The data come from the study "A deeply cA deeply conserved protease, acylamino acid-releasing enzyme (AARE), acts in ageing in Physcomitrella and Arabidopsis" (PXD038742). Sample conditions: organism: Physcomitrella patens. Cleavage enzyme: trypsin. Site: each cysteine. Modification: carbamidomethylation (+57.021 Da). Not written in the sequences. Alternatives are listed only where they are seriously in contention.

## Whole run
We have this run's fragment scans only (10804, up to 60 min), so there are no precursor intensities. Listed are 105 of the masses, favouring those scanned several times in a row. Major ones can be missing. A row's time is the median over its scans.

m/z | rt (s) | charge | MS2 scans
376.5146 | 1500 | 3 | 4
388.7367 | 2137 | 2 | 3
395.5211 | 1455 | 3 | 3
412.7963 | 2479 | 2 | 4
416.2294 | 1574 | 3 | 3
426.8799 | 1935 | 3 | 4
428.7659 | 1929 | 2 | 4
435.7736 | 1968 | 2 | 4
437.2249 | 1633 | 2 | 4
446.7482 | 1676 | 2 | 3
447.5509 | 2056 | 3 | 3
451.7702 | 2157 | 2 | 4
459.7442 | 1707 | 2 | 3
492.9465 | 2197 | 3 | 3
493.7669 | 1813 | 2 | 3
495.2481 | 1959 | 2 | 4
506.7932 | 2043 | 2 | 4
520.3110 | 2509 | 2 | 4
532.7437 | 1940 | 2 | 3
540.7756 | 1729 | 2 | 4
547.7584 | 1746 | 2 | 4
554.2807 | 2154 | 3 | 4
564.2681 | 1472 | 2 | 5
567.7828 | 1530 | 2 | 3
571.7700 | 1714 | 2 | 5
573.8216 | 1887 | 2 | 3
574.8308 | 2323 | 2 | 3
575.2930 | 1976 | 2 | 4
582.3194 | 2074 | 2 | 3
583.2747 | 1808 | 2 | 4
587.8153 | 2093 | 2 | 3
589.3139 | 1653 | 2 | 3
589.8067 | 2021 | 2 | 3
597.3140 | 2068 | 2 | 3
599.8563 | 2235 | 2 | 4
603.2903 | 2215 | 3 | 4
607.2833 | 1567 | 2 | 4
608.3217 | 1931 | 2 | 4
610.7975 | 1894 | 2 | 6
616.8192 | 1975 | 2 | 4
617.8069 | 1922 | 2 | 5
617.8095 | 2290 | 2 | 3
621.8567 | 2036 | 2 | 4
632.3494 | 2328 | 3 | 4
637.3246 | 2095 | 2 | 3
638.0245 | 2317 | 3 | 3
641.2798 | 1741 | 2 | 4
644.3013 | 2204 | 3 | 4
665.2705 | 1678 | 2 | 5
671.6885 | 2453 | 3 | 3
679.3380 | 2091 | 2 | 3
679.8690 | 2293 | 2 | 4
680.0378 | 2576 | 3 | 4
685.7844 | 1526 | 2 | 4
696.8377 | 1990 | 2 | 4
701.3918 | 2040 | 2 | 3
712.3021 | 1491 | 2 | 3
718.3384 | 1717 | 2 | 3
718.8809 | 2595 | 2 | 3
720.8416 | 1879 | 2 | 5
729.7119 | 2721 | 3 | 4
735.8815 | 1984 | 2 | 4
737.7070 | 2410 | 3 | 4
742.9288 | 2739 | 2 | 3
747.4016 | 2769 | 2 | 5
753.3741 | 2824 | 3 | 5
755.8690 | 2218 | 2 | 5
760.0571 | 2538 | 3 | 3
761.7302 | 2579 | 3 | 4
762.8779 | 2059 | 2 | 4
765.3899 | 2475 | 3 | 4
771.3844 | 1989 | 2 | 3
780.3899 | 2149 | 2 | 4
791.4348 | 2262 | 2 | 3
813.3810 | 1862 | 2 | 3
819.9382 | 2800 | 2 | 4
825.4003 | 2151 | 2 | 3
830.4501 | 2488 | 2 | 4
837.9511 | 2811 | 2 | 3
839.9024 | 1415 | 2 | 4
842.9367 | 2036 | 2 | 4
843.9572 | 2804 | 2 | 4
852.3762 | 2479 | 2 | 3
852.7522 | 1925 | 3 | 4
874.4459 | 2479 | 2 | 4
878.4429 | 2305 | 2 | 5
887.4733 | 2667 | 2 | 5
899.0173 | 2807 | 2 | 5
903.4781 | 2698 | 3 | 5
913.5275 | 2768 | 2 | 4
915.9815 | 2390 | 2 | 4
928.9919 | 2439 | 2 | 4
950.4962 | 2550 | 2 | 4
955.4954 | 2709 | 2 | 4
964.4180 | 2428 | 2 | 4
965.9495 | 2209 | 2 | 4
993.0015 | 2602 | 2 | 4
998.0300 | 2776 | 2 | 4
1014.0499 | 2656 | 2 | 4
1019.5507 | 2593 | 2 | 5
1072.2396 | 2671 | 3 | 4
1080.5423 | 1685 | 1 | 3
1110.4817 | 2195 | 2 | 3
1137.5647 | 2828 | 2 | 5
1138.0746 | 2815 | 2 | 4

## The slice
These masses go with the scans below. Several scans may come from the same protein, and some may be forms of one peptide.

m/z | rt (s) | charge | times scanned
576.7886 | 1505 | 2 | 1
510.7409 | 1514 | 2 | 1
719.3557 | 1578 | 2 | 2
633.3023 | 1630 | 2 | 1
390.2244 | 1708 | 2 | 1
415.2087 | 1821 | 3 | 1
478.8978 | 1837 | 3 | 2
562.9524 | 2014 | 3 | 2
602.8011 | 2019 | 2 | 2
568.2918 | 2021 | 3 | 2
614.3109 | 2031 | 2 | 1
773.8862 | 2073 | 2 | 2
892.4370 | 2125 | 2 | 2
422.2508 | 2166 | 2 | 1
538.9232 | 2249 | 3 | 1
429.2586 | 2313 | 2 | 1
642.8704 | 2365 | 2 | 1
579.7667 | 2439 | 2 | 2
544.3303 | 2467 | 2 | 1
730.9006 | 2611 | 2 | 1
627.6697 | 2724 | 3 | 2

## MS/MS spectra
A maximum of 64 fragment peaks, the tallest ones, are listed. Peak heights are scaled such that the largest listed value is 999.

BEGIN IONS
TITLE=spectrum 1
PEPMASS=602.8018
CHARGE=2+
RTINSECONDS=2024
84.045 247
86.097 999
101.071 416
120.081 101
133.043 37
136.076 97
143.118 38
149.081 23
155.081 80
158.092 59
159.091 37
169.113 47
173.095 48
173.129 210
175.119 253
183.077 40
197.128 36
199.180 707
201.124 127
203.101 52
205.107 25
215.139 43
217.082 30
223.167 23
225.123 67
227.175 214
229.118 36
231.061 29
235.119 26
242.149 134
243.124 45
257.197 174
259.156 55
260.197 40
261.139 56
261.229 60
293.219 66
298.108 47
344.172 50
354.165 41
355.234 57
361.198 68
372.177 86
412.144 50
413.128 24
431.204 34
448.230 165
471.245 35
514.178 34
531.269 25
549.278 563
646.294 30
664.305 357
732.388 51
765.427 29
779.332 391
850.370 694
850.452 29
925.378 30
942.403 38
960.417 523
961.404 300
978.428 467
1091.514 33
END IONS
What it could be:
1) LLQADDTSWR	0.99
Peak labels: 86.10: imm L/I, 199.18: a2, 850.37: y7, 549.28: y4, 960.42: y8-H2O, 978.43: y8, 101.07: imm Q, 779.33: y6, 664.31: y5, 961.40: y8-NH3, 175.12: y1, 84.05: imm Q-NH3, 227.18: b2, 448.23: y3, 242.15: internal LQ, 361.20: y2, 158.09: y1-NH3, 355.23: b3, 344.17: y2-NH3, 159.09: imm W, 431.20: y3-NH3, 1091.51: y9, 217.08: internal DT, 646.29: y5-H2O, 231.06: internal DD, 531.27: y4-H2O

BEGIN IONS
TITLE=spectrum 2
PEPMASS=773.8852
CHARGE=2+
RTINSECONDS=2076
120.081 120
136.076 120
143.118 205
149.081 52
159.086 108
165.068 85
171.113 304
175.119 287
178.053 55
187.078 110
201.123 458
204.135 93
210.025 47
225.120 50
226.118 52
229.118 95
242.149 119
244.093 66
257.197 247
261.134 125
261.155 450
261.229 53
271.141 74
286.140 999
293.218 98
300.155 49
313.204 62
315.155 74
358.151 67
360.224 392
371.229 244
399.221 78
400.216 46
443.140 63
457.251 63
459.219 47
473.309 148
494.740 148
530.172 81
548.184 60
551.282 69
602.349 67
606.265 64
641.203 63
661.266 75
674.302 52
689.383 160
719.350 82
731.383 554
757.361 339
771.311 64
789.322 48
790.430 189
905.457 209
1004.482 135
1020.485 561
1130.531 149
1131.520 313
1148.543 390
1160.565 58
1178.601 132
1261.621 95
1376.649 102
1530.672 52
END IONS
What it could be:
1) VADIQDDTSEIVGGK	0.99
Peak labels: 286.14: b3, 1020.49: y10, 201.12: internal DI-CO, 261.16: y3, 360.22: y4, 1148.54: y11, 1131.52: y11-NH3, 171.11: b2, 371.23: a4, 905.46: y9, 143.12: a2, 790.43: y8, 689.38: y7, 1130.53: y11-H2O, 473.31: y5, 242.15: internal IQ, 1376.65: y13, 229.12: internal DI, 1261.62: y12, 204.14: y2, 399.22: b4, 602.35: y6, 244.09: internal QD, 300.16: internal ADI

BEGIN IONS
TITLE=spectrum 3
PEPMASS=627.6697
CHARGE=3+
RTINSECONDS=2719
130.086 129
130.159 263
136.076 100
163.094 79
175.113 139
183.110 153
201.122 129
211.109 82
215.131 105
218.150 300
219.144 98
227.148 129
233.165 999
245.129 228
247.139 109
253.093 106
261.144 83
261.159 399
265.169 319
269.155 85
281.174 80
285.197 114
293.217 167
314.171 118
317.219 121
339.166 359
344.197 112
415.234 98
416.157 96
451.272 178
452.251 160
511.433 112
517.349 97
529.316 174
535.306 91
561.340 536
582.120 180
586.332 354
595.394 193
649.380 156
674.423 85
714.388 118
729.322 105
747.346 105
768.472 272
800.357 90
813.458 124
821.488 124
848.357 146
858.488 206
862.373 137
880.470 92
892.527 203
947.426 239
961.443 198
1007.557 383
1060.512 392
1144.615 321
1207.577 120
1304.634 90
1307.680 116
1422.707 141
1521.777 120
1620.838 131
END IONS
What it could be:
1) LFVVDYHDAFLPFVAK	0.99
Peak labels: 233.17: a2, 561.34: y5, 261.16: b2, 1060.51: b9, 1007.56: y9, 1144.62: y10, 218.15: y2, 245.13: internal PF, 892.53: y8, 1422.71: y12, 1620.84: y14, 201.12: y2-NH3, 130.09: y1-NH3, 821.49: y7, 317.22: y3, 1521.78: y13, 1207.58: b10, 314.17: internal VVD, 1307.68: y11, 344.20: internal PFV, 253.09: internal HD, 136.08: imm Y, 415.23: internal PFVA, 416.16: internal DYH, 674.42: y6, 281.17: y5++

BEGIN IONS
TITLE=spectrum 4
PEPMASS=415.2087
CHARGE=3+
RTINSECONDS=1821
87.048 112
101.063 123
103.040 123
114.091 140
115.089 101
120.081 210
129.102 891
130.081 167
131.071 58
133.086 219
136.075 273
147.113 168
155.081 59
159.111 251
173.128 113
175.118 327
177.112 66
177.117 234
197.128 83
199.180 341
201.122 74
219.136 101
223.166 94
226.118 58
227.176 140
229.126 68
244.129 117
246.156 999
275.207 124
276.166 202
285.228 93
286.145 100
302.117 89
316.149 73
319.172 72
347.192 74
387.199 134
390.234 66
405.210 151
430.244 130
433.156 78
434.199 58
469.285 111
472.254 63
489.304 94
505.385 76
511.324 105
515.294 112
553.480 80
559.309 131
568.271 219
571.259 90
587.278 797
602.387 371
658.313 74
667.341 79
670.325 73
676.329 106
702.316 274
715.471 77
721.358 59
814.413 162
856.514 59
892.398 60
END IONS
What it could be:
1) KFPGM[+15.9949]VYETR	0.99
Peak labels: 175.12: y1, 136.08: imm Y, 568.27: y4, 120.08: imm F, 276.17: b2, 405.21: y3, 387.20: y3-H2O, 430.24: b4, 667.34: y5
Likely interfering peptide: GVVSEVVHDSGR/3 at m/z 414.21, with 319.17: y3, 434.20: y4, 571.26: y5, 670.33: y6

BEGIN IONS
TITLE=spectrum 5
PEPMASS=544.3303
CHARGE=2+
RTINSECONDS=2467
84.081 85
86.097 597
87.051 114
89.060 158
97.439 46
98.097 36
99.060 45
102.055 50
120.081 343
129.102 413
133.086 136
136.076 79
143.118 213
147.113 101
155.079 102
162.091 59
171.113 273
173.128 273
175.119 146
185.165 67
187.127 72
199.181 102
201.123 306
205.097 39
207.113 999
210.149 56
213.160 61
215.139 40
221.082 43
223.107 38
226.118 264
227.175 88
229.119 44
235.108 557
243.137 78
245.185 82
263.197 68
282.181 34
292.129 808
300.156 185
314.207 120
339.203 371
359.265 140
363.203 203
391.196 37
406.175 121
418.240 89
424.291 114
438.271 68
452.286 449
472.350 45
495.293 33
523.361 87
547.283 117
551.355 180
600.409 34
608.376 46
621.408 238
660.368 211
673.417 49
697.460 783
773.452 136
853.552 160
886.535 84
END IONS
What it could be:
1) SFGVPGAILVK	0.99
Peak labels: 207.11: a2, 292.13: b3, 697.46: y7, 86.10: imm L/I, 235.11: b2, 452.29: internal PGAIL, 129.10: y1-H2O, 339.20: internal PGAI, 120.08: imm F, 226.12: internal PGA, 363.20: a4, 551.36: internal PGAILV, 853.55: y9, 359.27: y3, 199.18: internal IL-CO, 147.11: y1, 227.18: internal IL, 84.08: imm K-NH3, 185.17: internal LV-CO, 213.16: internal LV, 472.35: y4, 205.10: internal FG, 391.20: b4, 600.41: y6

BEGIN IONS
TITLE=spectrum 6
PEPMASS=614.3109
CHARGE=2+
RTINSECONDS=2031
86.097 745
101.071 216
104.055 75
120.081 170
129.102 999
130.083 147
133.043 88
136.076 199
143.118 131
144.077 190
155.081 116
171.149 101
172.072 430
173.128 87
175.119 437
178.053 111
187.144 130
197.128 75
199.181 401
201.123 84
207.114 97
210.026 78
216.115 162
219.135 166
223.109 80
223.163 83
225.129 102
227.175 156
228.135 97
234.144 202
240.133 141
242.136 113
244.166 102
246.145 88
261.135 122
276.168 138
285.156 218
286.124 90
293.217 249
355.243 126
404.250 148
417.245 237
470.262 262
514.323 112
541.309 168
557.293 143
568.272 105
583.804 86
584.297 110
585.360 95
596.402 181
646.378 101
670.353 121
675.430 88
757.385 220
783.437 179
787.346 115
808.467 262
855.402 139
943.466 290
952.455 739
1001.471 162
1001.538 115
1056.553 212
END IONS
Against scan 4, the neutral mass is about 16.00 Da lighter. Shared peaks include that scan's b2, y1 and y4.
What it could be:
1) KFPGMVYETR	0.99
Peak labels: 952.46: b8, 175.12: y1, 136.08: imm Y, 120.08: imm F, 855.40: y7, 276.17: b2, 568.27: y4, 104.06: imm M
Likely interfering peptide: LITLDDSPPEK/2 at m/z 614.33, with 227.18: b2, 470.26: y4, 557.29: y5, 787.35: y7, 1001.47: y9

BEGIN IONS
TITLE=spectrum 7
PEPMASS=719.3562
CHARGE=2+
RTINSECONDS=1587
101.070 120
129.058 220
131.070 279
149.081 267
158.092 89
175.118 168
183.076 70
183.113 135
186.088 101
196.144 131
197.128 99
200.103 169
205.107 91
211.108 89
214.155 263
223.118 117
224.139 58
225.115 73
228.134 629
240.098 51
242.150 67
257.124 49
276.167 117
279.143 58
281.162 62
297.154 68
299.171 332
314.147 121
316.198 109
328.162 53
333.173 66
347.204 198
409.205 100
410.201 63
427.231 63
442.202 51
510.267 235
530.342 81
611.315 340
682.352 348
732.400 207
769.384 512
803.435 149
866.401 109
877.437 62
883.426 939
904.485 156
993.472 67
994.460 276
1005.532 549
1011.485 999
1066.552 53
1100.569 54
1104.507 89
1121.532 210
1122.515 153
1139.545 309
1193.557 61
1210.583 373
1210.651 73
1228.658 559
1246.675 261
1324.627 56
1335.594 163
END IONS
What it could be:
1) INAQQNSATYATR	0.99
Peak labels: 1011.49: y9, 883.43: y8, 228.13: b2, 769.38: y7, 1210.58: y11, 682.35: y6, 611.32: y5, 299.17: b3, 1139.55: y10, 994.46: y9-NH3, 510.27: y4, 1121.53: y10-H2O, 347.20: y3, 200.10: internal AQ, 175.12: y1, 1122.52: y10-NH3, 314.15: internal NAQ, 101.07: imm Q, 276.17: y2, 866.40: y8-NH3, 186.09: internal NA, 158.09: y1-NH3, 211.11: b2-NH3, 993.47: y9-H2O, 427.23: b4, 410.20: b4-NH3, 281.16: b3-H2O, 1193.56: y11-NH3, 1324.63: y12, 328.16: internal AQQ, 442.20: internal NAQQ, 257.12: internal QQ

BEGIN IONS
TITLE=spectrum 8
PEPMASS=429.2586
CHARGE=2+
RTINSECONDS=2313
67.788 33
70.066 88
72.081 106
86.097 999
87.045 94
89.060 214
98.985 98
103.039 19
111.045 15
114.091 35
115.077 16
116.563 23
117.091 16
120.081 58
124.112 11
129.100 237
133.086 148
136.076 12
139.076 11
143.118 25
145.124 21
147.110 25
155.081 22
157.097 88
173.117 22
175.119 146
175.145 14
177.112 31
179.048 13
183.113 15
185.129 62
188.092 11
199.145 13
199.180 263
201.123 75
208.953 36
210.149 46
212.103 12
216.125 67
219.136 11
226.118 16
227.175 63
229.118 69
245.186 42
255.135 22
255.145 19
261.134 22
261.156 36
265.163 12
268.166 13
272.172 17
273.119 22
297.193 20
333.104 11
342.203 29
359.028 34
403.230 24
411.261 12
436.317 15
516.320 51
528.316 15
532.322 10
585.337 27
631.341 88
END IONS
What it could be:
1) LLDLIDR	0.85
Peak labels: 86.10: imm L/I, 199.18: a2, 175.12: y1, 631.34: y5, 201.12: internal LD-CO, 229.12: internal LD, 227.18: b2, 516.32: y4, 342.20: b3, 403.23: y3, 273.12: y2-NH3

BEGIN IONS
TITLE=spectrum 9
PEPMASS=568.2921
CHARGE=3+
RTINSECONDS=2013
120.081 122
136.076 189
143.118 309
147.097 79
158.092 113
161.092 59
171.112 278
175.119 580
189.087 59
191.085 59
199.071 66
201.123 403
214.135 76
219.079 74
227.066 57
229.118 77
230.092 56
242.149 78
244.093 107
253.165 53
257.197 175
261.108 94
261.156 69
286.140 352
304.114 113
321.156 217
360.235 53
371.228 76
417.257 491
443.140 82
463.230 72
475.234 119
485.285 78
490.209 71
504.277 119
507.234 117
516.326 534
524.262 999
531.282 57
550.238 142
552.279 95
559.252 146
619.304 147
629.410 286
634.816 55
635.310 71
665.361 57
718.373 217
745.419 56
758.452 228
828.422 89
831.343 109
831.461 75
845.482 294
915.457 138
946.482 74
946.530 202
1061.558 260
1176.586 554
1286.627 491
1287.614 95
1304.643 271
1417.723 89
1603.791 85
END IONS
Against scan 2, this peptide measures about 156.10 Da heavier. The peaks in common include scan 2's b2 and b3. Moved by the same mass: that scan's y2 to 360.24 (y3 here), y3 to 417.26 (y4 here), y4 to 516.33 (y5 here), y5 to 629.41 (y6 here), y6 to 758.45 (y7 here).
What it could be:
1) VADIQDDTSEIVGGKR	0.99
Peak labels: 175.12: y1, 1176.59: y11, 516.33: y5, 417.26: y4, 201.12: internal DI-CO, 286.14: b3, 143.12: a2, 845.48: y8, 629.41: y6, 171.11: b2, 1304.64: y12, 1061.56: y10, 758.45: y7, 946.53: y9, 304.11: internal DTS, 158.09: y1-NH3, 244.09: internal QD, 1287.61: y12-NH3, 1417.72: y13, 1603.79: y15, 242.15: internal IQ, 229.12: internal DI, 161.09: internal TS-CO, 189.09: internal TS, 531.28: y10++, 360.24: y3
Likely interfering peptide: M[+15.9949]ASYIFTER/2 at m/z 567.27, with 219.08: b2, 552.28: y4, 665.36: y5, 828.42: y6, 915.46: y7

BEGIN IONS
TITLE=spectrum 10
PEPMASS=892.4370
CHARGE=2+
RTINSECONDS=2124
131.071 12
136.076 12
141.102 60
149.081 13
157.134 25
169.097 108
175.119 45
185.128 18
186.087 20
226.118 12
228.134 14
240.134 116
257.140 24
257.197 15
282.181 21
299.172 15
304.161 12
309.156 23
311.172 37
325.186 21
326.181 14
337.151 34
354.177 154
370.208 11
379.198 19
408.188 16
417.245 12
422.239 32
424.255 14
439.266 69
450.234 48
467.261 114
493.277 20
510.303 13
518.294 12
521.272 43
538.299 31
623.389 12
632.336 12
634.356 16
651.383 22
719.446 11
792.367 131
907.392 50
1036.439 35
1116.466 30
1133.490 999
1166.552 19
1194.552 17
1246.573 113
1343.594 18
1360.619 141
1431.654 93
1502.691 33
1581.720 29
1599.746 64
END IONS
What it could be:
1) ALPAANLPEDCNTIER	0.99
Peak labels: 1133.49: y9, 354.18: internal PAAN, 1360.62: y11, 792.37: y6, 240.13: internal PAA, 467.26: internal PAANL, 1246.57: y10, 169.10: internal PA, 1431.65: y12, 1599.75: y14, 141.10: internal PA-CO, 907.39: y7, 175.12: y1, 521.27: b6-NH3, 1036.44: y8, 1502.69: y13, 538.30: b6, 1116.47: y9-NH3, 1581.72: y14-H2O, 157.13: a2, 651.38: b7, 282.18: b3, 325.19: internal NLP, 186.09: internal AN, 1343.59: y11-NH3, 185.13: b2, 634.36: b7-NH3, 299.17: internal ANL, 424.26: b5, 228.13: internal NL, 510.30: a6, 304.16: y2, 417.25: y3, 623.39: a7, 518.29: y4, 632.34: y5, 370.21: internal AANL

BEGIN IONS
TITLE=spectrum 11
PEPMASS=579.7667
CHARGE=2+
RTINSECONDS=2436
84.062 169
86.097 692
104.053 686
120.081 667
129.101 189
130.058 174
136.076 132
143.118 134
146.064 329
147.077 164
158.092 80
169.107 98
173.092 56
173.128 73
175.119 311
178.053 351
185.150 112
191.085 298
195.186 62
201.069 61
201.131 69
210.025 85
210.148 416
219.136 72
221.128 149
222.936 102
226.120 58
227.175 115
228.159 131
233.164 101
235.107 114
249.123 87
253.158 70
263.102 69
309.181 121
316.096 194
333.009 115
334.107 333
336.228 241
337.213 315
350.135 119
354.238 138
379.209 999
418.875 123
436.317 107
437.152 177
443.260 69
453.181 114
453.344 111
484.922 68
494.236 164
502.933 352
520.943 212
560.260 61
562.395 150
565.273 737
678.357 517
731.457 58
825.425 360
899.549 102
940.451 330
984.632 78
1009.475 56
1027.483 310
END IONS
What it could be:
1) MSDFLADGFR	0.99
Peak labels: 379.21: y3, 565.27: y5, 86.10: imm L/I, 104.05: imm M, 120.08: imm F, 678.36: y6, 825.43: y7, 334.11: b3, 940.45: y8, 175.12: y1, 1027.48: y9, 191.09: a2, 316.10: b3-H2O, 494.24: y4, 350.14: internal SDF, 235.11: internal DF-CO, 158.09: y1-NH3, 263.10: internal DF, 201.07: b2-H2O, 1009.48: y9-H2O

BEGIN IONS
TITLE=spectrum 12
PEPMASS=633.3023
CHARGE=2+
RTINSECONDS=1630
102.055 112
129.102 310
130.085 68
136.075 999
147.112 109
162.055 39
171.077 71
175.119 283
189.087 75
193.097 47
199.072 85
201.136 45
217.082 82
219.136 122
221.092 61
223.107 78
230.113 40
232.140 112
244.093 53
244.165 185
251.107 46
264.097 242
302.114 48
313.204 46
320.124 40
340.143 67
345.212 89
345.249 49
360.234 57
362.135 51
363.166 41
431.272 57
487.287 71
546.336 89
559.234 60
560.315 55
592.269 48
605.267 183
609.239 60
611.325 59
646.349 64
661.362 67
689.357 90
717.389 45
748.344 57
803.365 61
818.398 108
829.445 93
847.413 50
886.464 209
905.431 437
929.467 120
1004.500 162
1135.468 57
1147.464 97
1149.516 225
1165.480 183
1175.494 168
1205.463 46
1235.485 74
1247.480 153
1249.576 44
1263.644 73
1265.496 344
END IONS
What it could be:
1) ESYGGGEVAATPK	0.95
Peak labels: 136.08: imm Y, 129.10: y1-H2O, 886.46: y10, 244.17: y2, 102.06: a1, 147.11: y1, 829.45: y9, 345.21: y3, 199.07: b2-H2O, 217.08: b2, 189.09: a2, 487.29: y5, 130.09: y1-NH3, 244.09: internal GGE, 362.14: b3-H2O

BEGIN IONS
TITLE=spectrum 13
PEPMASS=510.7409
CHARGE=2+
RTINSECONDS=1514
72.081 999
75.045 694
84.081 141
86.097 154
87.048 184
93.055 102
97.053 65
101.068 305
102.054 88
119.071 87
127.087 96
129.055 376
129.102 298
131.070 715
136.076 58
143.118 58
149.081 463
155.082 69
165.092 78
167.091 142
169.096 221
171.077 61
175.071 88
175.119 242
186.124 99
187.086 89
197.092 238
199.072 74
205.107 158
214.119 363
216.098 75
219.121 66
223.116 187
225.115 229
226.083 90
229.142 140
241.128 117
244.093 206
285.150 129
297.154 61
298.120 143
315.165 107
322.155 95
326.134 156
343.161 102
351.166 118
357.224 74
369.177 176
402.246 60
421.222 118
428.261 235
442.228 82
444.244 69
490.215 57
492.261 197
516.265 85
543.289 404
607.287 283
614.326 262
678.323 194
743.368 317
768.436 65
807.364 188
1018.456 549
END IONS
What it could be:
1) VNEADAVM[+15.9949]R	0.99
Peak labels: 72.08: imm V, 543.29: y5-CH4SO, 214.12: b2, 743.37: y7-CH4SO, 607.29: y5, 614.33: y6-CH4SO, 175.12: y1, 197.09: b2-NH3, 428.26: y4-CH4SO, 492.26: y4, 678.32: y6, 807.36: y7, 326.13: b3-NH3, 421.22: y3, 315.17: a3, 343.16: b3, 186.12: a2, 322.16: y2, 102.05: imm E, 357.22: y3-CH4SO

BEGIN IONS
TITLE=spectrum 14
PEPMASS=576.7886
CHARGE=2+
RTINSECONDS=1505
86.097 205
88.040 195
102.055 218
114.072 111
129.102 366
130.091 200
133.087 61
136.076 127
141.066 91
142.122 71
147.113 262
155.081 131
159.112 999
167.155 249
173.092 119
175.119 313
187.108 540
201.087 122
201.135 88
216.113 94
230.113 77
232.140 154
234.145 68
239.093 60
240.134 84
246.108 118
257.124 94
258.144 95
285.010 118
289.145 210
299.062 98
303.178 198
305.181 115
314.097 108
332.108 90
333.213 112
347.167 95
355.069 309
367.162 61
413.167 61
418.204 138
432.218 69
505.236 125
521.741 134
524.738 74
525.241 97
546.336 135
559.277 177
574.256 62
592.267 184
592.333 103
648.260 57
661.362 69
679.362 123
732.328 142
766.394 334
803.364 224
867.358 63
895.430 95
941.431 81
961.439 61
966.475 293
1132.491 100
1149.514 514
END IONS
What it could be:
1) SVAESSSSIASK	0.99
Peak labels: 159.11: a2, 187.11: b2, 129.10: y1-H2O, 766.39: y8, 966.48: y10, 147.11: y1, 102.06: imm E, 86.10: imm L/I, 679.36: y7, 305.18: y3, 592.33: y6, 895.43: y9, 258.14: b3, 240.13: b3-H2O, 234.15: y2

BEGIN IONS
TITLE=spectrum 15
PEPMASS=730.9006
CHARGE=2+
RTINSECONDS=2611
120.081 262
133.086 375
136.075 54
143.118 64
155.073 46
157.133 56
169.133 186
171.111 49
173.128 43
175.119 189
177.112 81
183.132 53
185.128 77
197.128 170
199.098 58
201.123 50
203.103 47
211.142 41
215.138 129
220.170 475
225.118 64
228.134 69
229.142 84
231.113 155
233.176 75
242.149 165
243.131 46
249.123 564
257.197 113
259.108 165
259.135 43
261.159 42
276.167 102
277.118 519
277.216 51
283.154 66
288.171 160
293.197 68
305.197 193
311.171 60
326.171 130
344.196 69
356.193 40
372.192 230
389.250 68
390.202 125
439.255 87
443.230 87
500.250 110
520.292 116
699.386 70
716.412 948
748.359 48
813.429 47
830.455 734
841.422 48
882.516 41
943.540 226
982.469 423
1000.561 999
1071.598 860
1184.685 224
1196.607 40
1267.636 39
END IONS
What it could be:
1) EFLAGLNPVMITR	0.99
Peak labels: 1000.56: y9, 716.41: y6, 1071.60: y10, 830.46: y7, 249.12: a2, 277.12: b2, 120.08: imm F, 372.19: b3-H2O, 943.54: y8, 1184.69: y11, 175.12: y1, 169.13: internal PV-CO, 197.13: internal PV, 259.11: b2-H2O, 242.15: internal LAG, 215.14: internal IT, 390.20: b3, 520.29: y4, 500.25: b5-H2O, 276.17: y2, 443.23: b4-H2O, 185.13: internal LA, 699.39: y6-NH3, 228.13: internal LN, 389.25: y3, 311.17: internal NPV, 157.13: internal LA-CO, 813.43: y7-NH3, 261.16: internal FL, 356.19: internal AGLN
Likely interfering peptide: EIPVELLQATLPHTSEQQR/3 at m/z 730.39, with 439.26: b4, 748.36: y6, 982.47: y8, 1196.61: y10, 1267.64: y11

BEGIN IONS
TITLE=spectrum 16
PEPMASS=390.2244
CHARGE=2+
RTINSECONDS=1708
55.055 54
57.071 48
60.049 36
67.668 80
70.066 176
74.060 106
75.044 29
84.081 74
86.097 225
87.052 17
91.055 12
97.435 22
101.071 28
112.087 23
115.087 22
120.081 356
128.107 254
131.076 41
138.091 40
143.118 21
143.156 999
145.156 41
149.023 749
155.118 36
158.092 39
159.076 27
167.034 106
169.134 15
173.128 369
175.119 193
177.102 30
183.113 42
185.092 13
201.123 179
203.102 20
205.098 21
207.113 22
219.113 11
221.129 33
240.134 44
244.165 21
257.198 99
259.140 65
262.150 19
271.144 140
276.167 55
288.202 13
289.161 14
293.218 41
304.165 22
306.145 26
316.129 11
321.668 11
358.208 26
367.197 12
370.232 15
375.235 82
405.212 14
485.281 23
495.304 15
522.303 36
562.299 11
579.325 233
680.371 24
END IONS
What it could be:
1) VTGFVTR	0.99
Peak labels: 173.13: a2, 120.08: imm F, 579.33: y5, 175.12: y1, 201.12: b2, 74.06: imm T, 375.24: y3, 259.14: y2-NH3, 276.17: y2, 240.13: b3-H2O, 183.11: b2-H2O, 158.09: y1-NH3, 522.30: y4, 306.15: internal TGF, 358.21: y3-NH3, 680.37: y6, 112.09: imm R-NH3, 304.17: internal GFV, 405.21: b4, 562.30: y5-NH3

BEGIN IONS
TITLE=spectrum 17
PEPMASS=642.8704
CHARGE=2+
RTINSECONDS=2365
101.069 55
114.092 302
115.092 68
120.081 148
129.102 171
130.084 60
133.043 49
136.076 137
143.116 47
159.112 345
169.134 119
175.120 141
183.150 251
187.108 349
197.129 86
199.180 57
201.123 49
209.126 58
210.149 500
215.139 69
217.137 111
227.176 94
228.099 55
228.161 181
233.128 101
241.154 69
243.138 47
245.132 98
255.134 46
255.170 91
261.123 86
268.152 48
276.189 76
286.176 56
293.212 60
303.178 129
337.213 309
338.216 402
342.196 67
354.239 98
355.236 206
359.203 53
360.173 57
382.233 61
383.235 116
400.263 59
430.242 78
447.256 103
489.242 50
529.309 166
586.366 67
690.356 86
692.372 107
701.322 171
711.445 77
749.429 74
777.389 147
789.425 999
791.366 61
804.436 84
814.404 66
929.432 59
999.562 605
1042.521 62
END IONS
What it could be:
1) SVVPLPYVAPSR	0.99
Peak labels: 789.43: y7, 999.56: y9, 187.11: b2, 159.11: a2, 529.31: y5, 175.12: y1, 136.08: imm Y, 692.37: y6, 430.24: y4, 286.18: b3, 359.20: y3

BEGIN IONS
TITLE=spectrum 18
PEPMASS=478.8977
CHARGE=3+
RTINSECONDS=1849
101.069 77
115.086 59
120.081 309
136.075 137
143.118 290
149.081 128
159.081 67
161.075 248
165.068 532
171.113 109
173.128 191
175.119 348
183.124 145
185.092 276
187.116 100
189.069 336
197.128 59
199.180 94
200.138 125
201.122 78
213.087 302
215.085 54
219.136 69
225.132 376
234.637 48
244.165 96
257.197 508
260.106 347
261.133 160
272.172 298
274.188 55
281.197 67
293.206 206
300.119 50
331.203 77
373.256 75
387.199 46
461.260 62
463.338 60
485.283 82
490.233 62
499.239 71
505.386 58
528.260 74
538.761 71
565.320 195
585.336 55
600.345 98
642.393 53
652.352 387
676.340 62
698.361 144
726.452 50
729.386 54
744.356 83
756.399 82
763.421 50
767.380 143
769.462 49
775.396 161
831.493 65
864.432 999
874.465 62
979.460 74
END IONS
What it could be:
1) GMAVPDPDSPHGVR	0.99
Peak labels: 864.43: y8, 652.35: y6, 175.12: y1, 260.11: b3, 189.07: b2, 161.08: a2, 565.32: y5, 767.38: y7, 979.46: y9, 538.76: y10++, 490.23: y9++, 274.19: y2, 300.12: internal PDS, 234.64: y4++

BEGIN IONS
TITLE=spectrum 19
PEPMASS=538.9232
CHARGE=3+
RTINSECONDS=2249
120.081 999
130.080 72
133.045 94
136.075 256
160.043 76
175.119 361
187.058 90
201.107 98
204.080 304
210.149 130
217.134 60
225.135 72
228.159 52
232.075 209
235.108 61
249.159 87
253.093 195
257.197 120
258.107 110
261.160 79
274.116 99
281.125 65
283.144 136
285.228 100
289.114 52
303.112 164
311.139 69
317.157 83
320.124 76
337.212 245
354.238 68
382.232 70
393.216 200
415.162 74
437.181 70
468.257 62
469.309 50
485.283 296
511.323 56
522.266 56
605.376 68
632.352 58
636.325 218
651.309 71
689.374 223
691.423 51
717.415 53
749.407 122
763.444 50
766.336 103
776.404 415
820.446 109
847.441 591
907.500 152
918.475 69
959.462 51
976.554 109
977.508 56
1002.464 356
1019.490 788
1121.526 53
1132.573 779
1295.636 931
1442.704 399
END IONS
What it could be:
1) GDFYIPRDEAFER	0.99
Peak labels: 120.08: imm F, 1295.64: y10, 1019.49: y8, 1132.57: y9, 1442.70: y11, 175.12: y1, 1002.46: y8-NH3, 136.08: imm Y, 283.14: internal FY-CO, 766.34: y6, 317.16: y5-H2O++, 320.12: b3, 651.31: y5, 311.14: internal FY, 522.27: y4

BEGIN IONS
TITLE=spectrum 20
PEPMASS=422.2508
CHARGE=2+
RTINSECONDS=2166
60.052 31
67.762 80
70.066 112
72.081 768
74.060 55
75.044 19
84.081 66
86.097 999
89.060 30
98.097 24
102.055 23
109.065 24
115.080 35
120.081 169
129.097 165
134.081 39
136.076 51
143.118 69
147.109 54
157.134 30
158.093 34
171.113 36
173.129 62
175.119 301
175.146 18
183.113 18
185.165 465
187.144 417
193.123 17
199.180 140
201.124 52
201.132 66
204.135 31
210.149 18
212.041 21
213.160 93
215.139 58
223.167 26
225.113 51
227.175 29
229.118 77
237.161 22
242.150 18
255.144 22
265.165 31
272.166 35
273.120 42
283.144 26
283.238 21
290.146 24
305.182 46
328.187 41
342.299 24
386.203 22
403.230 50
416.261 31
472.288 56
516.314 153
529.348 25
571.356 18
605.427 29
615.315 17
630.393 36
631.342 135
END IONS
What it could be:
1) VLDLIDR	0.98
Peak labels: 86.10: imm L/I, 72.08: imm V, 185.17: a2, 175.12: y1, 516.31: y4, 199.18: internal LI-CO, 631.34: y5, 213.16: b2, 229.12: internal LD, 201.12: internal LD-CO, 403.23: y3, 273.12: y2-NH3, 328.19: b3, 158.09: y1-NH3, 227.18: internal LI, 290.15: y2, 386.20: y3-NH3

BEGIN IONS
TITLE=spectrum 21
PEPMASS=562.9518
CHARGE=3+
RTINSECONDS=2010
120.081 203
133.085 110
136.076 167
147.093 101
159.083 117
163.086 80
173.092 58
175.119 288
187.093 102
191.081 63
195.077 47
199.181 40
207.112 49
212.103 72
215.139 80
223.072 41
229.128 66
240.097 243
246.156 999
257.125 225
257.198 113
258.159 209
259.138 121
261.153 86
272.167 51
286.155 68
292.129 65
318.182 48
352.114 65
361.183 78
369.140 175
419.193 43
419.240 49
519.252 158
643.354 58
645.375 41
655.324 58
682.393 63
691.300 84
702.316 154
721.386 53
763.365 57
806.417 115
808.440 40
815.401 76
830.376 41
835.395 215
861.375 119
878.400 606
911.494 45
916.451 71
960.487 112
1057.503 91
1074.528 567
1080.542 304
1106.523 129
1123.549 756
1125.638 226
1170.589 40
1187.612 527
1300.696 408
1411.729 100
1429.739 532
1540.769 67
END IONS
What it could be:
1) EQELINLRGDGTGER	0.99
Peak labels: 1074.53: y10, 1429.74: y13, 1187.61: y11, 1300.70: y12, 175.12: y1, 240.10: b2-H2O, 369.14: b3-H2O, 519.25: y5, 960.49: y9, 1411.73: y13-H2O, 1057.50: y10-NH3, 691.30: y7, 361.18: y3, 1540.77: y14-NH3, 655.32: b12-NH3++, 830.38: y8-NH3, 1170.59: y11-NH3

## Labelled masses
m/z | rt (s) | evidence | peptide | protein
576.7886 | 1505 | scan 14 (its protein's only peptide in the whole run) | SVAESSSSIASK | Uncharacterized protein (A0A2K1JIU1) (rests on one peptide)
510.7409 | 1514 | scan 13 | VNEADAVM[+15.9949]R | Lipoxygenase (A9U1H3)
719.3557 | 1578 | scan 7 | INAQQNSATYATR | Lipoxygenase (A9U1H3)
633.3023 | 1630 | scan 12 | ESYGGGEVAATPK | Nucleoporin Nup133/Nup155-like N-terminal domain-containing protein (A0A2K1IRY4)
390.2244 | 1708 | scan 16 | VTGFVTR | Lipoxygenase (A9U1H3)
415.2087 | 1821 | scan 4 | KFPGM[+15.9949]VYETR | Lipoxygenase (A9U1H3)
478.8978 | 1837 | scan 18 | GMAVPDPDSPHGVR | Lipoxygenase (A9U1H3)
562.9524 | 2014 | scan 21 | EQELINLRGDGTGER | Lipoxygenase (A9U1H3)
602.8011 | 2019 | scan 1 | LLQADDTSWR | Lipoxygenase (A9U1H3)
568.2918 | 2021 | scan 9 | VADIQDDTSEIVGGKR | Lipoxygenase (A9U1H3)
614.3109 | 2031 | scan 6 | KFPGMVYETR | Lipoxygenase (A9U1H3)
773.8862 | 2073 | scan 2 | VADIQDDTSEIVGGK | Lipoxygenase (A9U1H3)
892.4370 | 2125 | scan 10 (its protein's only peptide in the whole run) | ALPAANLPEDCNTIER | Tyrosinase copper-binding domain-containing protein (A0A2K1K1L4) (rests on one peptide)
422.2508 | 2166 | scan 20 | VLDLIDR | Lipoxygenase (A9U1H3)
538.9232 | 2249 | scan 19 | GDFYIPRDEAFER | Lipoxygenase (A9U1H3)
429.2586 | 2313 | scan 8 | LLDLIDR | a variant or close relative of Lipoxygenase (A9U1H3)
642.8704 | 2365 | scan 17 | SVVPLPYVAPSR | Nucleoporin Nup133/Nup155-like N-terminal domain-containing protein (A0A2K1IRY4)
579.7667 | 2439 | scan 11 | MSDFLADGFR | Lipoxygenase (A9U1H3)
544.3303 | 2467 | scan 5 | SFGVPGAILVK | Lipoxygenase (A9U1H3)
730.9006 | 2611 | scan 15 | EFLAGLNPVMITR | Lipoxygenase (A9U1H3)
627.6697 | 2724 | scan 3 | LFVVDYHDAFLPFVAK | Lipoxygenase (A9U1H3)

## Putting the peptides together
- Scans 1, 2, 3, 4, 5, 6, 7, 8, 9, 11, 13, 15, 16, 18, 19, 20 and 21: 16 peptides of Lipoxygenase (LOC112292631, A9U1H3, Physcomitrium patens) or of its close relatives.
- Scans 12 and 17: 2 peptides of Nucleoporin Nup133/Nup155-like N-terminal domain-containing protein (LOC112274272, A0A2K1IRY4, Physcomitrium patens). These scans cover residues 18-42 of its 1248 residues.